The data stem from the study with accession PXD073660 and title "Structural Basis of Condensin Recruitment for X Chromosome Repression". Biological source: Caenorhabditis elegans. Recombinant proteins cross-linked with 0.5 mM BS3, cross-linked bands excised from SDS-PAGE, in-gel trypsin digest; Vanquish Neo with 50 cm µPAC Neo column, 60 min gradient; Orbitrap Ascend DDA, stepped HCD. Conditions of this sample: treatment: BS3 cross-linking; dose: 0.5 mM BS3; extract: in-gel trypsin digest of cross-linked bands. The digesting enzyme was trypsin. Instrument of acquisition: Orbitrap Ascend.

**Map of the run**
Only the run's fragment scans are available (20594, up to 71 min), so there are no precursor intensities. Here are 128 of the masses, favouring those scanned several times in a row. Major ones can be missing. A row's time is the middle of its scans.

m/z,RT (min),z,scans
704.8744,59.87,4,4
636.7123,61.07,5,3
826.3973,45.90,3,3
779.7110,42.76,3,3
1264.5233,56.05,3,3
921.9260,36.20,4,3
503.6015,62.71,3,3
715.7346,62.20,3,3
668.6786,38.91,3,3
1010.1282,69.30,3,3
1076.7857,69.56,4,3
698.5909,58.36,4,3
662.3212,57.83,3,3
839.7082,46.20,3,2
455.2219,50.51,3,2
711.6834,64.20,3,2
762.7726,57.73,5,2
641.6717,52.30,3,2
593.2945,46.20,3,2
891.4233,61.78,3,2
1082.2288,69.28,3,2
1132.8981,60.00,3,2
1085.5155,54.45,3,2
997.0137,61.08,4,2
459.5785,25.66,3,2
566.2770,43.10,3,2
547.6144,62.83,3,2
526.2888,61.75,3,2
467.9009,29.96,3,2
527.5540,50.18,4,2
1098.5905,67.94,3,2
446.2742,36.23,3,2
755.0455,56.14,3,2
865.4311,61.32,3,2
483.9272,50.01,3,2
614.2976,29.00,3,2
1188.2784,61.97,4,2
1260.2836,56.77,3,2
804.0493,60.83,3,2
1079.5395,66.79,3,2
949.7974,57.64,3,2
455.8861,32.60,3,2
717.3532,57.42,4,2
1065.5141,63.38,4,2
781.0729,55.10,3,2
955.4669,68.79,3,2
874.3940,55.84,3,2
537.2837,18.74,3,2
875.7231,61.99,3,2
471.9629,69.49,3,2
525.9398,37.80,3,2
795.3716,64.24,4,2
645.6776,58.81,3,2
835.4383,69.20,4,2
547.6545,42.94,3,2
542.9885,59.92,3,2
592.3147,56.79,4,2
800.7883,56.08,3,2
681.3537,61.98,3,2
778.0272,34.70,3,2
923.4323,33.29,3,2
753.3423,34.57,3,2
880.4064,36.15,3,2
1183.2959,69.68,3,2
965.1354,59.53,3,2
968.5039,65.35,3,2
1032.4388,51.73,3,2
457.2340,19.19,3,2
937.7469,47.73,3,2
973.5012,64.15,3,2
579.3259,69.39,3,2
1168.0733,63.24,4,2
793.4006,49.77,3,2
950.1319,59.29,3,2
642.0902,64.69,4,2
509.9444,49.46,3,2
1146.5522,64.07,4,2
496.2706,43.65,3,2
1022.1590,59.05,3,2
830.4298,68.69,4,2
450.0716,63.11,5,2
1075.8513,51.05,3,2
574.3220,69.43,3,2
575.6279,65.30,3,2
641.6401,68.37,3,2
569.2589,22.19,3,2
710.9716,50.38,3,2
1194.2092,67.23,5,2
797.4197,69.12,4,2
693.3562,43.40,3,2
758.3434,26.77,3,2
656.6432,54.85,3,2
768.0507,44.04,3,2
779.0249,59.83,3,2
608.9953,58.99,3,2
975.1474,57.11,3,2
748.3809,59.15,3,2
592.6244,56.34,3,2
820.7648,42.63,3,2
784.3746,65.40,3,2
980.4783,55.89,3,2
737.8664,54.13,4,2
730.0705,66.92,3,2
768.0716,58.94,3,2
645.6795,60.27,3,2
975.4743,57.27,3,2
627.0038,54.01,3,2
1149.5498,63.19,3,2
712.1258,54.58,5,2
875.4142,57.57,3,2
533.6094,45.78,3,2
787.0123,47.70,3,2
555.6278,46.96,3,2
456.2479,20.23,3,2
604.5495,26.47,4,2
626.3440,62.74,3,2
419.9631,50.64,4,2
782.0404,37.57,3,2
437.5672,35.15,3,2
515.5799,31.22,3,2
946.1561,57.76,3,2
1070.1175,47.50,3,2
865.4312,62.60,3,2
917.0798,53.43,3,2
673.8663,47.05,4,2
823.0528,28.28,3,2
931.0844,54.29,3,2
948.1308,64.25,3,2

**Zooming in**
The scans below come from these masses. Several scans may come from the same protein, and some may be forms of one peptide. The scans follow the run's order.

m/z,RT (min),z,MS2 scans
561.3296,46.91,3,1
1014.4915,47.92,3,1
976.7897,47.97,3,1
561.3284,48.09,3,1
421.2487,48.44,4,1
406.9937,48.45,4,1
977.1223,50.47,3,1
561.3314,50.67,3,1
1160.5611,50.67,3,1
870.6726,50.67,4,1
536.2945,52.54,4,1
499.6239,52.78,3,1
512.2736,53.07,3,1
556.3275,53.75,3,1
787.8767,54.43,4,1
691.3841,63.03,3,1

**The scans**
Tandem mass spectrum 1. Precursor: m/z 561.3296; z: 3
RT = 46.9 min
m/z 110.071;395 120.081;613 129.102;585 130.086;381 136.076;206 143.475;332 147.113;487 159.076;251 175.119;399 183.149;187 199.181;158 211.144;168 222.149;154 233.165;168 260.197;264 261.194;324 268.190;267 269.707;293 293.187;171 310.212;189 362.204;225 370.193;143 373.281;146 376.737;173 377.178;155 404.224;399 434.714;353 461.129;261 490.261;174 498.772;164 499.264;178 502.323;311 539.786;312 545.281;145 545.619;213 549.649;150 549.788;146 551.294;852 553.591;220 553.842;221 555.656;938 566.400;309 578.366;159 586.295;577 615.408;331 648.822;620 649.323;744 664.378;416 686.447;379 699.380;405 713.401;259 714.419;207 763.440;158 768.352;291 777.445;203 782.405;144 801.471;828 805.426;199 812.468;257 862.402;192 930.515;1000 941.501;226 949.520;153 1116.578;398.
Fragment assignments: y1 147.11 | y2 260.20 | y3 373.28 | y4 502.32 | y5 615.41 | y6 686.45 | y7 801.47 | y8 930.52 | y9 1116.58 | y12^2 713.40 | y13^2 777.45 | b2^2 129.10 | b5 566.40 | b6^2 376.74 | b8^2 498.77 | y1-17 130.09 | y9-18^2 549.79 | b8-17^2 490.26 | parent-17^3 555.66 | int(PLV) 310.21
Best candidate: KKPLVE(cam)EDALEILK (prob. 85%)
Protein: Condensin complex subunit capg-1 (capg-1, G5EFJ4)

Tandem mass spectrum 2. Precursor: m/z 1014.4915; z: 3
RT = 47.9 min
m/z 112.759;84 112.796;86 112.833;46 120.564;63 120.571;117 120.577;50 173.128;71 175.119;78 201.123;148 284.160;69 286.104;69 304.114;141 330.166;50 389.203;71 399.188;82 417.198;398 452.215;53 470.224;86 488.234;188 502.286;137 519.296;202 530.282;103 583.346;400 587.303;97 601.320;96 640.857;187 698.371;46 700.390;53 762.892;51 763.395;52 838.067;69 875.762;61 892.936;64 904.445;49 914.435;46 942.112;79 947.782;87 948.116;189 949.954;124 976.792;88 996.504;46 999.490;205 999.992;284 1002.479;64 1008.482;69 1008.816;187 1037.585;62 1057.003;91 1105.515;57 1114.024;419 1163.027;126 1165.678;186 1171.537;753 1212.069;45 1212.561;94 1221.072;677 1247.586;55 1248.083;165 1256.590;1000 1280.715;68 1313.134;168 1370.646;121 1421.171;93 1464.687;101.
Fragment assignments: y1 175.12 | y10 1037.59 | y10^2 519.30 | y11 1165.68 | y11^2 583.35 | y12 1280.72 | y12^2 640.86 | y13^2 698.37 | y14^2 762.89 | y16^2 892.94 | y17^2 949.95 | y18^2 999.49 | y19^2 1057.00 | y20^2 1114.02 | y21^2 1171.54 | y22^2 1221.07 | y23^2 1256.59 | y24^2 1313.13 | y25^2 1370.65 | y26^2 1421.17 | y26^3 947.78 | y27^2 1464.69 | y27^3 976.79 | b2 201.12 | b4 417.20 | b5 530.28 | b6 601.32 | b7 700.39 | y20-17^2 1105.52 | y22-18^2 1212.07 | y22-17^2 1212.56 | y23-18^2 1247.59 | y23-17^2 1248.08 | b3-18 284.16 | b4-18 399.19 | a2 173.13 | a4 389.20 | a5 502.29 | parent-18^3 1008.48 | parent-17^3 1008.82 | int(STD-18) 286.10 | int(STD) 304.11 | int(TDI) 330.17 | y14^2 iso1 763.40 | y26^3 iso1 948.12 | y18^2 iso1 999.99
Best candidate: ISTDIAVDNDVNMEEDDKPGPSRPATVR (prob. 99%)
Protein: Condensin complex subunit capg-1 (capg-1, G5EFJ4)

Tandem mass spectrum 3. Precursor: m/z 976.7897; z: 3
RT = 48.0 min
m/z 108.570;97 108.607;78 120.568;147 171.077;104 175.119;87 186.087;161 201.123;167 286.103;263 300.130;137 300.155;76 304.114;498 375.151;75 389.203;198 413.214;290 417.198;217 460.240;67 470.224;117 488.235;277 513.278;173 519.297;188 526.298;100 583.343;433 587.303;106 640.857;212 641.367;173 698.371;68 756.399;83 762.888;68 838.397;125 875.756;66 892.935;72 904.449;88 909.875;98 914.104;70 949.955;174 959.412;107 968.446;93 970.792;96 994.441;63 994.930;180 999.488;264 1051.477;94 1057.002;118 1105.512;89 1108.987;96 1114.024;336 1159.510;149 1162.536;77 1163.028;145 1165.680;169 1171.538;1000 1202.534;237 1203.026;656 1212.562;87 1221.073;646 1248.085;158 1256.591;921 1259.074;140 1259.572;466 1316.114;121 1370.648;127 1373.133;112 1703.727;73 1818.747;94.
Against scan 2, the neutral mass is about 113.11 Da lighter. The peaks in common include that scan's y17^2, y18^2, y19^2, y20^2, y21^2, y22^2, y23^2 and y25^2.
Fragment assignments: y1 175.12 | y10^2 519.30 | y11 1165.68 | y11^2 583.34 | y12^2 640.86 | y13^2 698.37 | y14^2 762.89 | y16^2 892.94 | y17^2 949.96 | y18^2 999.49 | y19^2 1057.00 | y20^2 1114.02 | y21^2 1171.54 | y22^2 1221.07 | y23^2 1256.59 | y24^3 875.76 | y25^2 1370.65 | y25^3 914.10 | b3 304.11 | b4 417.20 | b5 488.24 | b6 587.30 | b18^2 994.93 | y5-17 526.30 | y20-17^2 1105.51 | y21-18^2 1162.54 | y21-17^2 1163.03 | y22-17^2 1212.56 | y23-17^2 1248.09 | b2-18 171.08 | b3-18 286.10 | b5-18 470.22 | a4 389.20 | a5 460.24 | parent-18^3 970.79 | int(TV) 201.12 | int(DIA) 300.16
Best candidate: STDIAVDNDVNMEEDDKPGPSRPATVR (prob. 99%)
Protein: Condensin complex subunit capg-1 (capg-1, G5EFJ4)

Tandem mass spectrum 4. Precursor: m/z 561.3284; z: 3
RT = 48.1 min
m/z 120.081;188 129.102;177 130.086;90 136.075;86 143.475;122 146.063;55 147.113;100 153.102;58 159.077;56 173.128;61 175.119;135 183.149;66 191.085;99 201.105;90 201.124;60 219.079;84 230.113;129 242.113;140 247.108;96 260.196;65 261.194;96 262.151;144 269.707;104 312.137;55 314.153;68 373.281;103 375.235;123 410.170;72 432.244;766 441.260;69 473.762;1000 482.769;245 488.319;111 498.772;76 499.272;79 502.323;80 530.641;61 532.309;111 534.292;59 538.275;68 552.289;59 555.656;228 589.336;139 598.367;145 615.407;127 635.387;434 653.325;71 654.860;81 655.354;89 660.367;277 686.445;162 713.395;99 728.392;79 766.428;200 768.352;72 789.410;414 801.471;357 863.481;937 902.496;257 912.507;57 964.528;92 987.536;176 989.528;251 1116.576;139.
The same precursor as scan 1. A modification may sit on another residue here, which would move the fragments between the two sites. The peaks in common include that scan's y2, y3, y4, y5, y6, y7, y9 and y12^2.
Fragment assignments: y1 147.11 | y2 260.20 | y3 373.28 | y4 502.32 | y5 615.41 | y6 686.45 | y7 801.47 | y8 987.54 | y9 1116.58 | y12^2 713.40 | b2^2 129.10 | b7^2 441.26 | b8^2 498.77 | b9^2 534.29 | b11^2 655.35 | y1-17 130.09 | parent-17^3 555.66 | b8^2 iso1 499.27
Best candidate: KKPLVEE(cam)DALEILK (prob. 65%); KKPLVE(cam)EDALEILK (prob. 20%)
Protein: Condensin complex subunit capg-1 (capg-1, G5EFJ4)

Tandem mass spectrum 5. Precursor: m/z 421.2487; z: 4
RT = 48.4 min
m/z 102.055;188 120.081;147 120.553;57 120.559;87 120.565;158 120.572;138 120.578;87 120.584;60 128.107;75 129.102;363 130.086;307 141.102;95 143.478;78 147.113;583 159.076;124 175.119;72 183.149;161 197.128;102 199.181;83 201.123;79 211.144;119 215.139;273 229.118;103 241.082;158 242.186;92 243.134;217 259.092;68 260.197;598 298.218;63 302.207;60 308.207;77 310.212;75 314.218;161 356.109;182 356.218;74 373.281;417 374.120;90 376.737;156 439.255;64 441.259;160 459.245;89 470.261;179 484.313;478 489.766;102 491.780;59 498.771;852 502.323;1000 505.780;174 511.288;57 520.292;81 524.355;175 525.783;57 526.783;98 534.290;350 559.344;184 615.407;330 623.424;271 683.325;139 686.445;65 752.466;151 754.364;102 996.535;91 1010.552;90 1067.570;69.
Fragment assignments: y1 147.11 | y2 260.20 | y3 373.28 | y4 502.32 | y5 615.41 | y5^2 308.21 | y6 686.45 | b2 314.22 | b4 524.36 | b5 623.42 | b6 752.47 | b6^2 376.74 | b7^2 441.26 | b8 996.54 | b8^2 498.77 | b9 1067.57 | b9^2 534.29 | y1-18 129.10 | y1-17 130.09 | y2-18 242.19 | y4-18 484.31 | b8-18^2 489.77 | int(PL-28) 183.15 | int(VE-28) 201.12 | int(PL) 211.14 | int(LE-28) 215.14 | int(VE) 229.12 | int(EE-18) 241.08 | int(LE) 243.13 | int(EE) 259.09 | int(PLV) 310.21 | int(EED-18) 356.11 | int(LEI) 356.22 | int(EED) 374.12 | int(PLVE) 439.26 | int(PLVEED) 683.33 | imm. E 102.06
Best candidate: KK(cam)PLVEEDALEILK (prob. 30%); (cam)-KKPLVEEDALEILK (prob. 25%); K(cam)KPLVEEDALEILK (prob. 20%)
Protein: Condensin complex subunit capg-1 (capg-1, G5EFJ4), if the peptide is right

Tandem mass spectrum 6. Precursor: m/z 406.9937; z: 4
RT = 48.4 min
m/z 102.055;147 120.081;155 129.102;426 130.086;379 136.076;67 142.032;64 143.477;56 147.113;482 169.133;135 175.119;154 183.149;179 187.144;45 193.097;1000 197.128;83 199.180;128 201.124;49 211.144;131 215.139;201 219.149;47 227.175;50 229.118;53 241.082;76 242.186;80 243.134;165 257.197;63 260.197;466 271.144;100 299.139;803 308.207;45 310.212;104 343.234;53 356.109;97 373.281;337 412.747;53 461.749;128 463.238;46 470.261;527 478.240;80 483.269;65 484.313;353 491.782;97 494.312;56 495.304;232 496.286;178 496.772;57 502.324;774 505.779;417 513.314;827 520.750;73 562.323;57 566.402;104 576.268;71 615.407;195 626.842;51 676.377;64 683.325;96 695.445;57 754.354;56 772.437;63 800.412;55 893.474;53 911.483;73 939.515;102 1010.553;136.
Relative to scan 1, the neutral mass is about 57.02 Da lighter. Shared peaks include scan 1's b2^2, b5, y1, y2, y3, y4 and y5. Moved by the same mass, divided by the ion's charge: scan 1's b8^2 to 470.26.
Fragment assignments: y1 147.11 | y2 260.20 | y3 373.28 | y3^2 187.14 | y4 502.32 | y5 615.41 | y5^2 308.21 | b2 257.20 | b2^2 129.10 | b5 566.40 | b6 695.45 | b7^2 412.75 | b8 939.52 | b8^2 470.26 | b9 1010.55 | b9^2 505.78 | b10^2 562.32 | b11^2 626.84 | y1-17 130.09 | y2-18 242.19 | y4-18 484.31 | y12-17^2 676.38 | b8-17^2 461.75 | b9-18^2 496.77 | int(PL-28) 183.15 | int(IL-28) 199.18 | int(VE-28) 201.12 | int(PL) 211.14 | int(LE-28) 215.14 | int(IL) 227.18 | int(VE) 229.12 | int(LE) 243.13 | int(PLV) 310.21 | int(PLVEED) 683.33 | imm. E 102.06
Best candidate: KKPLVEEDALEILK (prob. 99%)
Protein: Condensin complex subunit capg-1 (capg-1, G5EFJ4)

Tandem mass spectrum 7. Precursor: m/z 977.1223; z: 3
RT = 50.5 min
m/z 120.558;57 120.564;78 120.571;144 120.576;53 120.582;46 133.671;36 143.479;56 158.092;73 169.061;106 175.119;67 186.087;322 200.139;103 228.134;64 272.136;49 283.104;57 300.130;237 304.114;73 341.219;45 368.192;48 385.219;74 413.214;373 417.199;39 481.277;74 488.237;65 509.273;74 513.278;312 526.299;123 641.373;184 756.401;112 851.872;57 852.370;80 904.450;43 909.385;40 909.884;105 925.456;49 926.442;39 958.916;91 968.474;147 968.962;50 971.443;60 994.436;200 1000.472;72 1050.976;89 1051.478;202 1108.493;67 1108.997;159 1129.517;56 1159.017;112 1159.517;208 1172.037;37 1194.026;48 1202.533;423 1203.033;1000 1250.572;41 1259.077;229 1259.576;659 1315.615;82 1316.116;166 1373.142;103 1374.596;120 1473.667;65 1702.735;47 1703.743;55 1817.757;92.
Fragment assignments: y1 175.12 | y5 513.28 | y6 641.37 | y7 756.40 | y9 1000.47 | y10 1129.52 | y12 1374.60 | y13 1473.67 | y15 1702.74 | y15^2 851.87 | y16 1817.76 | y16^2 909.39 | y17^2 958.92 | y18^2 994.44 | y19^2 1050.98 | y20^2 1108.49 | y21^2 1159.02 | y22^2 1202.53 | y23^2 1259.08 | y24^2 1315.62 | b2 186.09 | b3 300.13 | b4 413.21 | b5 526.30 | y22-17^2 1194.03 | y23-17^2 1250.57 | b2-17 169.06 | b3-17 283.10 | b5-17 509.27 | b9-17 925.46 | a2 158.09 | a3 272.14 | a4 385.22 | parent-17^3 971.44 | int(NL-28) 200.14 | int(NL) 228.13 | int(STD) 304.11 | int(NLI) 341.22 | int(ISTD) 417.20 | y15^2 iso1 852.37 | y19^2 iso1 1051.48 | y20^2 iso1 1109.00 | y21^2 iso1 1159.52 | y22^2 iso1 1203.03 | y23^2 iso1 1259.58 | y24^2 iso1 1316.12 | y15 iso1 1703.74
Best candidate: NANLISTDIAVDNDVNMEEDDKPGPSR (prob. 99%)
Protein: Condensin complex subunit capg-1 (capg-1, G5EFJ4)

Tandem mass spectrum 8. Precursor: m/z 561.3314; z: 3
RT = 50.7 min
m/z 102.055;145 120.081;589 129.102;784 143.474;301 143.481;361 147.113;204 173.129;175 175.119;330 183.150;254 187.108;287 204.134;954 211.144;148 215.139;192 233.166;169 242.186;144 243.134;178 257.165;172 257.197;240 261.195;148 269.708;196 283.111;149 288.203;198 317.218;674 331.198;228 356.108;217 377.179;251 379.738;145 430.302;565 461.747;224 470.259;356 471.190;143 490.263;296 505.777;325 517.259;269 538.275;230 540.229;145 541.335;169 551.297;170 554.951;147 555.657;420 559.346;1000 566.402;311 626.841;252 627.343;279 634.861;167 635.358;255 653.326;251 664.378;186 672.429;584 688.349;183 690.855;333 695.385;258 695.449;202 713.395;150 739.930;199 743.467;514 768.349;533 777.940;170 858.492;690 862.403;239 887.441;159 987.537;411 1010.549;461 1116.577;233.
Fragment assignments: nothing assigned
Best candidate: none found

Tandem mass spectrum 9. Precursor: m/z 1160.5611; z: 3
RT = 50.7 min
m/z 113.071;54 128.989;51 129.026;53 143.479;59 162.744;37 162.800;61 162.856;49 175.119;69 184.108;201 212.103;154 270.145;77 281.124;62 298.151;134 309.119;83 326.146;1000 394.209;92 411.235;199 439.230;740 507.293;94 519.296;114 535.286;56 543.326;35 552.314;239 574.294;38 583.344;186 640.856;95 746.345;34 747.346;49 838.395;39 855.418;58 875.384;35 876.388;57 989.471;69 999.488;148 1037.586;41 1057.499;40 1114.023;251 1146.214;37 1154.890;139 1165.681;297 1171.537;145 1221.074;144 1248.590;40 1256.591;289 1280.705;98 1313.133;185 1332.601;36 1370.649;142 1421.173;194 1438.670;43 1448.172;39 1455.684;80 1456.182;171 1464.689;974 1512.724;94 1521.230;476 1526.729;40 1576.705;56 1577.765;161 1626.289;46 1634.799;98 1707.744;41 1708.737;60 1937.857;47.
Compared with scan 2, the neutral mass is about 438.21 Da heavier. Recurring here: scan 2's y20^2, y21^2, y22^2, y23^2, y24^2, y25^2, y26^2 and y27^2. Shifted by that mass: that scan's b4 to 855.42 (b8 here).
Fragment assignments: y1 175.12 | y5 543.33 | y10 1037.59 | y10^2 519.30 | y11 1165.68 | y11^2 583.34 | y12 1280.71 | y12^2 640.86 | y18^2 999.49 | y20^2 1114.02 | y21^2 1171.54 | y22^2 1221.07 | y23^2 1256.59 | y24^2 1313.13 | y25^2 1370.65 | y26^2 1421.17 | y27^2 1464.69 | y28^2 1521.23 | y29^2 1577.77 | y30^2 1634.80 | b2 212.10 | b3 326.15 | b4 439.23 | b5 552.31 | b8 855.42 | y27-18^2 1455.68 | y27-17^2 1456.18 | y28-17^2 1512.72 | y30-17^2 1626.29 | b3-17 309.12 | b5-17 535.29 | b8-17 838.40 | a1 113.07 | a2 184.11 | a3 298.15 | a4 411.24 | parent-17^3 1154.89 | int(PAT) 270.15
Best candidate: (+26)-NANLISTDIAVDNDVNMEEDDKPGPSRPATVR (prob. 85%)
Protein: Condensin complex subunit capg-1 (capg-1, G5EFJ4)

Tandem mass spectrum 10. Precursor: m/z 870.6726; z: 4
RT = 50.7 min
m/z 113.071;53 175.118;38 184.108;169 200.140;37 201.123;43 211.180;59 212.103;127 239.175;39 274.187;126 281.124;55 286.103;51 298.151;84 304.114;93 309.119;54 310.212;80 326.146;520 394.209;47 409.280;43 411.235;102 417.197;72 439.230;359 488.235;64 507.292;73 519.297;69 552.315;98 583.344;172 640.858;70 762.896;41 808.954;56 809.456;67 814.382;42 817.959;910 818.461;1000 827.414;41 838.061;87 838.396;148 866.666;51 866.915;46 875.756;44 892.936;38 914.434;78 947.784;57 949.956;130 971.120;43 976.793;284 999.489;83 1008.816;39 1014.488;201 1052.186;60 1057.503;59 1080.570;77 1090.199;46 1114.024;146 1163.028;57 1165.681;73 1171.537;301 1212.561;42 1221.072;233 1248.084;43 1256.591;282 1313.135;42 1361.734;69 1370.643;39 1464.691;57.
The same neutral mass as scan 9, in a different charge state and at about the same time. Recurring here: scan 9's y18^2, y20^2, y21^2, y22^2, y23^2, y24^2, y25^2 and y27^2.
Fragment assignments: y1 175.12 | y2 274.19 | y10^2 519.30 | y11 1165.68 | y11^2 583.34 | y12^2 640.86 | y14^2 762.90 | y15^2 827.41 | y16^2 892.94 | y17^2 949.96 | y18^2 999.49 | y20^2 1114.02 | y21^2 1171.54 | y22^2 1221.07 | y22^3 814.38 | y23^2 1256.59 | y23^3 838.06 | y24^2 1313.14 | y24^3 875.76 | y25^2 1370.64 | y26^3 947.78 | y27^2 1464.69 | y27^3 976.79 | y28^3 1014.49 | y29^3 1052.19 | y30^3 1090.20 | b2 212.10 | b3 326.15 | b4 439.23 | b5 552.32 | y21-17^2 1163.03 | y22-17^2 1212.56 | y23-17^2 1248.08 | b3-17 309.12 | b8-17 838.40 | a1 113.07 | a2 184.11 | a3 298.15 | a4 411.24 | int(IS) 201.12 | int(STD-18) 286.10 | int(STD) 304.11 | int(ISTD) 417.20
Best candidate: (+26)-NANLISTDIAVDNDVNMEEDDKPGPSRPATVR (prob. 85%)
Protein: Condensin complex subunit capg-1 (capg-1, G5EFJ4)

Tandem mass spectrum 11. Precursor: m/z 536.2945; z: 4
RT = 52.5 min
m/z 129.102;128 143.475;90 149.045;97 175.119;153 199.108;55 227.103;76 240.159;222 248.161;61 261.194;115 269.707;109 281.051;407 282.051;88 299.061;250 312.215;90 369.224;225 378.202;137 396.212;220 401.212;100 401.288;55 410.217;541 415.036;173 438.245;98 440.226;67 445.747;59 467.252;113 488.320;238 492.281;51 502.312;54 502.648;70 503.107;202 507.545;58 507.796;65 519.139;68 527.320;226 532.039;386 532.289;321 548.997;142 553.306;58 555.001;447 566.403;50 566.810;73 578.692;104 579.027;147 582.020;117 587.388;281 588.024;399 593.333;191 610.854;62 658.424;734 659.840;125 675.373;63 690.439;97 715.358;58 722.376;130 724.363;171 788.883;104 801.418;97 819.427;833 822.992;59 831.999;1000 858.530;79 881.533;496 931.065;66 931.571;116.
Against scan 6, this peptide measures about 517.20 Da heavier. Recurring here: scan 6's b2^2 and b5. Moved by the same mass, divided by the ion's charge: that scan's y3^2 to 445.75 (y7^2 here), y5^2 to 566.81 (y9^2 here).
Fragment assignments: y1 175.12 | y3 369.22 | y7^2 445.75 | y9^2 566.81 | y11^2 659.84 | y11^3 440.23 | y12^2 724.36 | y13^2 788.88 | b2^2 129.10 | b5 566.40 | y4-98 438.25 | y11-98^2 610.85 | y12-98^2 675.37 | y12-18^2 715.36 | parent-17^4 532.04 | parent-17^4 iso1 532.29
Best candidate: KKPLVEEDALEILKS(ph)PPR (prob. 95%)
Protein: Condensin complex subunit capg-1 (capg-1, G5EFJ4)

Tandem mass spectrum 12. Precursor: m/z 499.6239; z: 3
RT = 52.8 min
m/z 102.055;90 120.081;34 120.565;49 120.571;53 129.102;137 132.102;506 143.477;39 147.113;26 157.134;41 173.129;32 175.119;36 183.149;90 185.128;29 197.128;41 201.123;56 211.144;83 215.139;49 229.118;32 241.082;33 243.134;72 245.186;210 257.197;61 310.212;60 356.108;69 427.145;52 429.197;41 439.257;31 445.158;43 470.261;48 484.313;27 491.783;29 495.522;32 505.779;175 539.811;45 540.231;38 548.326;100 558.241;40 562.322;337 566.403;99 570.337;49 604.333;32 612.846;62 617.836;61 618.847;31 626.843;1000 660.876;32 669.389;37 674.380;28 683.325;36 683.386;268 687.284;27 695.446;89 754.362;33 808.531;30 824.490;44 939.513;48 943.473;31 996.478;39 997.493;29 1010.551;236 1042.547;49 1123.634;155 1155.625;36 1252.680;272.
Compared with scan 6, the neutral mass is about 128.10 Da lighter. Shared peaks include scan 6's b5, b6, b8, b8^2, b9, b9^2, b10^2 and b11^2. Moved by the same mass: that scan's y2 to 132.10 (y1 here), y3 to 245.19 (y2 here).
Fragment assignments: y1 132.10 | y2 245.19 | b2 257.20 | b2^2 129.10 | b5 566.40 | b6 695.45 | b7 824.49 | b8 939.51 | b8^2 470.26 | b9 1010.55 | b9^2 505.78 | b10 1123.63 | b10^2 562.32 | b11 1252.68 | b11^2 626.84 | b12^2 683.39 | b11-18^2 617.84 | b12-18^2 674.38 | int(AL-28) 157.13 | int(PL-28) 183.15 | int(AL) 185.13 | int(VE-28) 201.12 | int(PL) 211.14 | int(LE-28) 215.14 | int(VE) 229.12 | int(LE) 243.13 | int(PLV) 310.21 | int(EDAL) 429.20 | int(PLVE) 439.26 | int(EEDA) 445.16 | int(PLVEED) 683.33 | imm. E 102.06
Best candidate: KKPLVEEDALEIL (prob. 99%)
Protein: Condensin complex subunit capg-1 (capg-1, G5EFJ4)

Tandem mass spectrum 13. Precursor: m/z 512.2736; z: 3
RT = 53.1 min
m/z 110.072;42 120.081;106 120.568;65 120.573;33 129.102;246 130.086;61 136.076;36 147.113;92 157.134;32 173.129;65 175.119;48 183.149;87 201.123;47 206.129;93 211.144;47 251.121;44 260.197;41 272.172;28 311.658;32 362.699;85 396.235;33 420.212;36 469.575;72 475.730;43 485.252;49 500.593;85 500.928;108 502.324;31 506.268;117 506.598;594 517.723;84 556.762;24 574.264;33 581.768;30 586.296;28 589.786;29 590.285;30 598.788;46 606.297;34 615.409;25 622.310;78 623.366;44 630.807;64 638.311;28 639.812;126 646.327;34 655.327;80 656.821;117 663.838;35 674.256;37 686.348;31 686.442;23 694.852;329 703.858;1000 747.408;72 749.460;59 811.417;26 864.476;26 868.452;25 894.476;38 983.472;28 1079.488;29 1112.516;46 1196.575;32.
Relative to scan 6, this peptide measures about 90.15 Da lighter. Recurring here: that scan's y1, y2, y4 and y5. Moved by the same mass, divided by the ion's charge: scan 6's b11^2 to 581.77 (b10^2 here).
Fragment assignments: y1 147.11 | y2 260.20 | y4 502.32 | y5 615.41 | y6 686.44 | y7^2 420.21 | y10 1196.58 | y10^2 598.79 | y11^2 655.33 | y12^2 703.86 | y12^3 469.58 | b10^2 581.77 | b11^2 638.31 | b12^2 694.85 | y1-18 129.10 | y1-17 130.09 | y8-18^2 475.73 | y9-18 1079.49 | y10-18^2 589.79 | y11-18^2 646.33 | b4-17^2 211.14 | parent-18^3 506.27 | parent-17^3 506.60 | y10-18^2 iso1 590.29
Best candidate: KPLVEEDALEILK with a calcium ion in place of two protons (+37.947 Da); the site is not settled (prob. 90%)
Protein: Condensin complex subunit capg-1 (capg-1, G5EFJ4)

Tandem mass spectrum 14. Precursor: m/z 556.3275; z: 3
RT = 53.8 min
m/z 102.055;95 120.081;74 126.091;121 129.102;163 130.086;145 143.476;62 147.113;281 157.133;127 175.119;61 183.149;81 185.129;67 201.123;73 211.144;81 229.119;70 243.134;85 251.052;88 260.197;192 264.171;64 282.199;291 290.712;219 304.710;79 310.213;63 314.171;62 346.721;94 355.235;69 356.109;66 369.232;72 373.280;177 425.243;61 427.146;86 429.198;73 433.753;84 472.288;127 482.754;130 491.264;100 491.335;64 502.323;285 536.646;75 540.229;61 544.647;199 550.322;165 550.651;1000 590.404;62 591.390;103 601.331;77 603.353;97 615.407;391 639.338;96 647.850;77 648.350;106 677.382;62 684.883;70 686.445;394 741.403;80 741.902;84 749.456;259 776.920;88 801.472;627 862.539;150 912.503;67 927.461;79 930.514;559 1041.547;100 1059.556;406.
Relative to scan 1, this peptide measures about 15.01 Da lighter. The peaks in common include scan 1's y1, y2, y3, y4, y5, y6, y7 and y8. Moved by the same mass, divided by the ion's charge: that scan's b6^2 to 369.23, b8^2 to 491.26.
Fragment assignments: y1 147.11 | y2 260.20 | y3 373.28 | y4 502.32 | y5 615.41 | y6 686.45 | y7 801.47 | y8 930.51 | y9 1059.56 | y12^2 684.88 | b5^2 304.71 | b6^2 369.23 | b7^2 433.75 | b8^2 491.26 | b11^2 647.85 | y1-18 129.10 | y1-17 130.09 | y8-18 912.50 | y9-18 1041.55 | b4-18 491.34 | b5-18 590.40 | b5-17 591.39 | b7-17^2 425.24 | b8-17^2 482.75 | b11-17^2 639.34 | parent-18^3 550.32 | parent-17^3 550.65 | int(AL-28) 157.13 | int(PL-28) 183.15 | int(AL) 185.13 | int(VE-28) 201.12 | int(PL) 211.14 | int(VE) 229.12 | int(LE) 243.13 | int(PLV) 310.21 | int(ALE) 314.17 | int(EDAL) 429.20 | imm. E 102.06 | b11^2 iso1 648.35
Best candidate: (ac)-KKPLVEEDALEILK (prob. 65%); K(ac)KPLVEEDALEILK (prob. 10%); KK(ac)PLVEEDALEILK (prob. 10%)
Protein: Condensin complex subunit capg-1 (capg-1, G5EFJ4)

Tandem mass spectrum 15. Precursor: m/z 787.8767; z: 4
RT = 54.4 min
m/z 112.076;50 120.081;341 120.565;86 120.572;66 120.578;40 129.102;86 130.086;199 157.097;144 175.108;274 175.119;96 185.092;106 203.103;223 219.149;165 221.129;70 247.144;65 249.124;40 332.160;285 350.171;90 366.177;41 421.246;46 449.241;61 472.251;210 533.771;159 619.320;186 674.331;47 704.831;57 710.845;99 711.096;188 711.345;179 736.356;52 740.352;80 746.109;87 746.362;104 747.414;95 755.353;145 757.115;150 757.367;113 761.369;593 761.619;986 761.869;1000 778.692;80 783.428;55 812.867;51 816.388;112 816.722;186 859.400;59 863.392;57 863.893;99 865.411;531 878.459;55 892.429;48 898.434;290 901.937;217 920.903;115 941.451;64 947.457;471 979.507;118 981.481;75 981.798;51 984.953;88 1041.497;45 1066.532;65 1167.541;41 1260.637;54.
Fragment assignments: nothing assigned
Best candidate: not identified

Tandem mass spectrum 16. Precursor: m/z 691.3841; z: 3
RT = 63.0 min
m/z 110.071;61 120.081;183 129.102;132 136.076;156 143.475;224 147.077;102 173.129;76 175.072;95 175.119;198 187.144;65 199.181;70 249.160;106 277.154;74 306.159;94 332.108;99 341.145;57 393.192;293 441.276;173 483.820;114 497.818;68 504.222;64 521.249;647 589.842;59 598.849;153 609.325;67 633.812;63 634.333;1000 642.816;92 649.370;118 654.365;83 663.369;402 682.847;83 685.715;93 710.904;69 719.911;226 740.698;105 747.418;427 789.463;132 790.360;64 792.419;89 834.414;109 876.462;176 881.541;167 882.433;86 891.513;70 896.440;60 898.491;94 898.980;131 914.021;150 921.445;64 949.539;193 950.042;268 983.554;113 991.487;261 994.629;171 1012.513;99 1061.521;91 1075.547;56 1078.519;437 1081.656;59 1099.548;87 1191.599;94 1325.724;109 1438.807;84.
Fragment assignments: nothing assigned
Best candidate: no confident match

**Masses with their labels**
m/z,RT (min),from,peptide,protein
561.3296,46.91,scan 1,KKPLVE(cam)EDALEILK,capg-1
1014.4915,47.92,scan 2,ISTDIAVDNDVNMEEDDKPGPSRPATVR,capg-1
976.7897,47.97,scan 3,STDIAVDNDVNMEEDDKPGPSRPATVR,capg-1
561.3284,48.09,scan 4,KKPLVEE(cam)DALEILK (site uncertain),capg-1
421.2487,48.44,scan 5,KK(cam)PLVEEDALEILK (only a guess),"capg-1, if the peptide is right"
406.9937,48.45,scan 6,KKPLVEEDALEILK,capg-1
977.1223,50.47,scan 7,NANLISTDIAVDNDVNMEEDDKPGPSR,capg-1
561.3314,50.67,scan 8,unassigned,-
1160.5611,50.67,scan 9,(+26)-NANLISTDIAVDNDVNMEEDDKPGPSRPATVR,capg-1
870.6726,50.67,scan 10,(+26)-NANLISTDIAVDNDVNMEEDDKPGPSRPATVR,capg-1
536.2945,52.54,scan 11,KKPLVEEDALEILKS(ph)PPR,capg-1
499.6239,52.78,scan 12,KKPLVEEDALEIL,capg-1
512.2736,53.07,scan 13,KPLVEEDALEILK with a calcium ion in place of two protons (+37.947 Da) (unlocalised),capg-1
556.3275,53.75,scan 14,(ac)-KKPLVEEDALEILK (site uncertain),capg-1
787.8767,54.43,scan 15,unassigned,-
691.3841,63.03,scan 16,unassigned,-

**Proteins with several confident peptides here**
- Scans 1, 2, 3, 4, 6, 7, 9, 10, 11, 12, 13 and 14: 8 peptides of Condensin complex subunit capg-1 (capg-1, G5EFJ4). These scans cover residues 1055-1086 and 1101-1118 of its 1153 residues. Scan 5 may belong here too.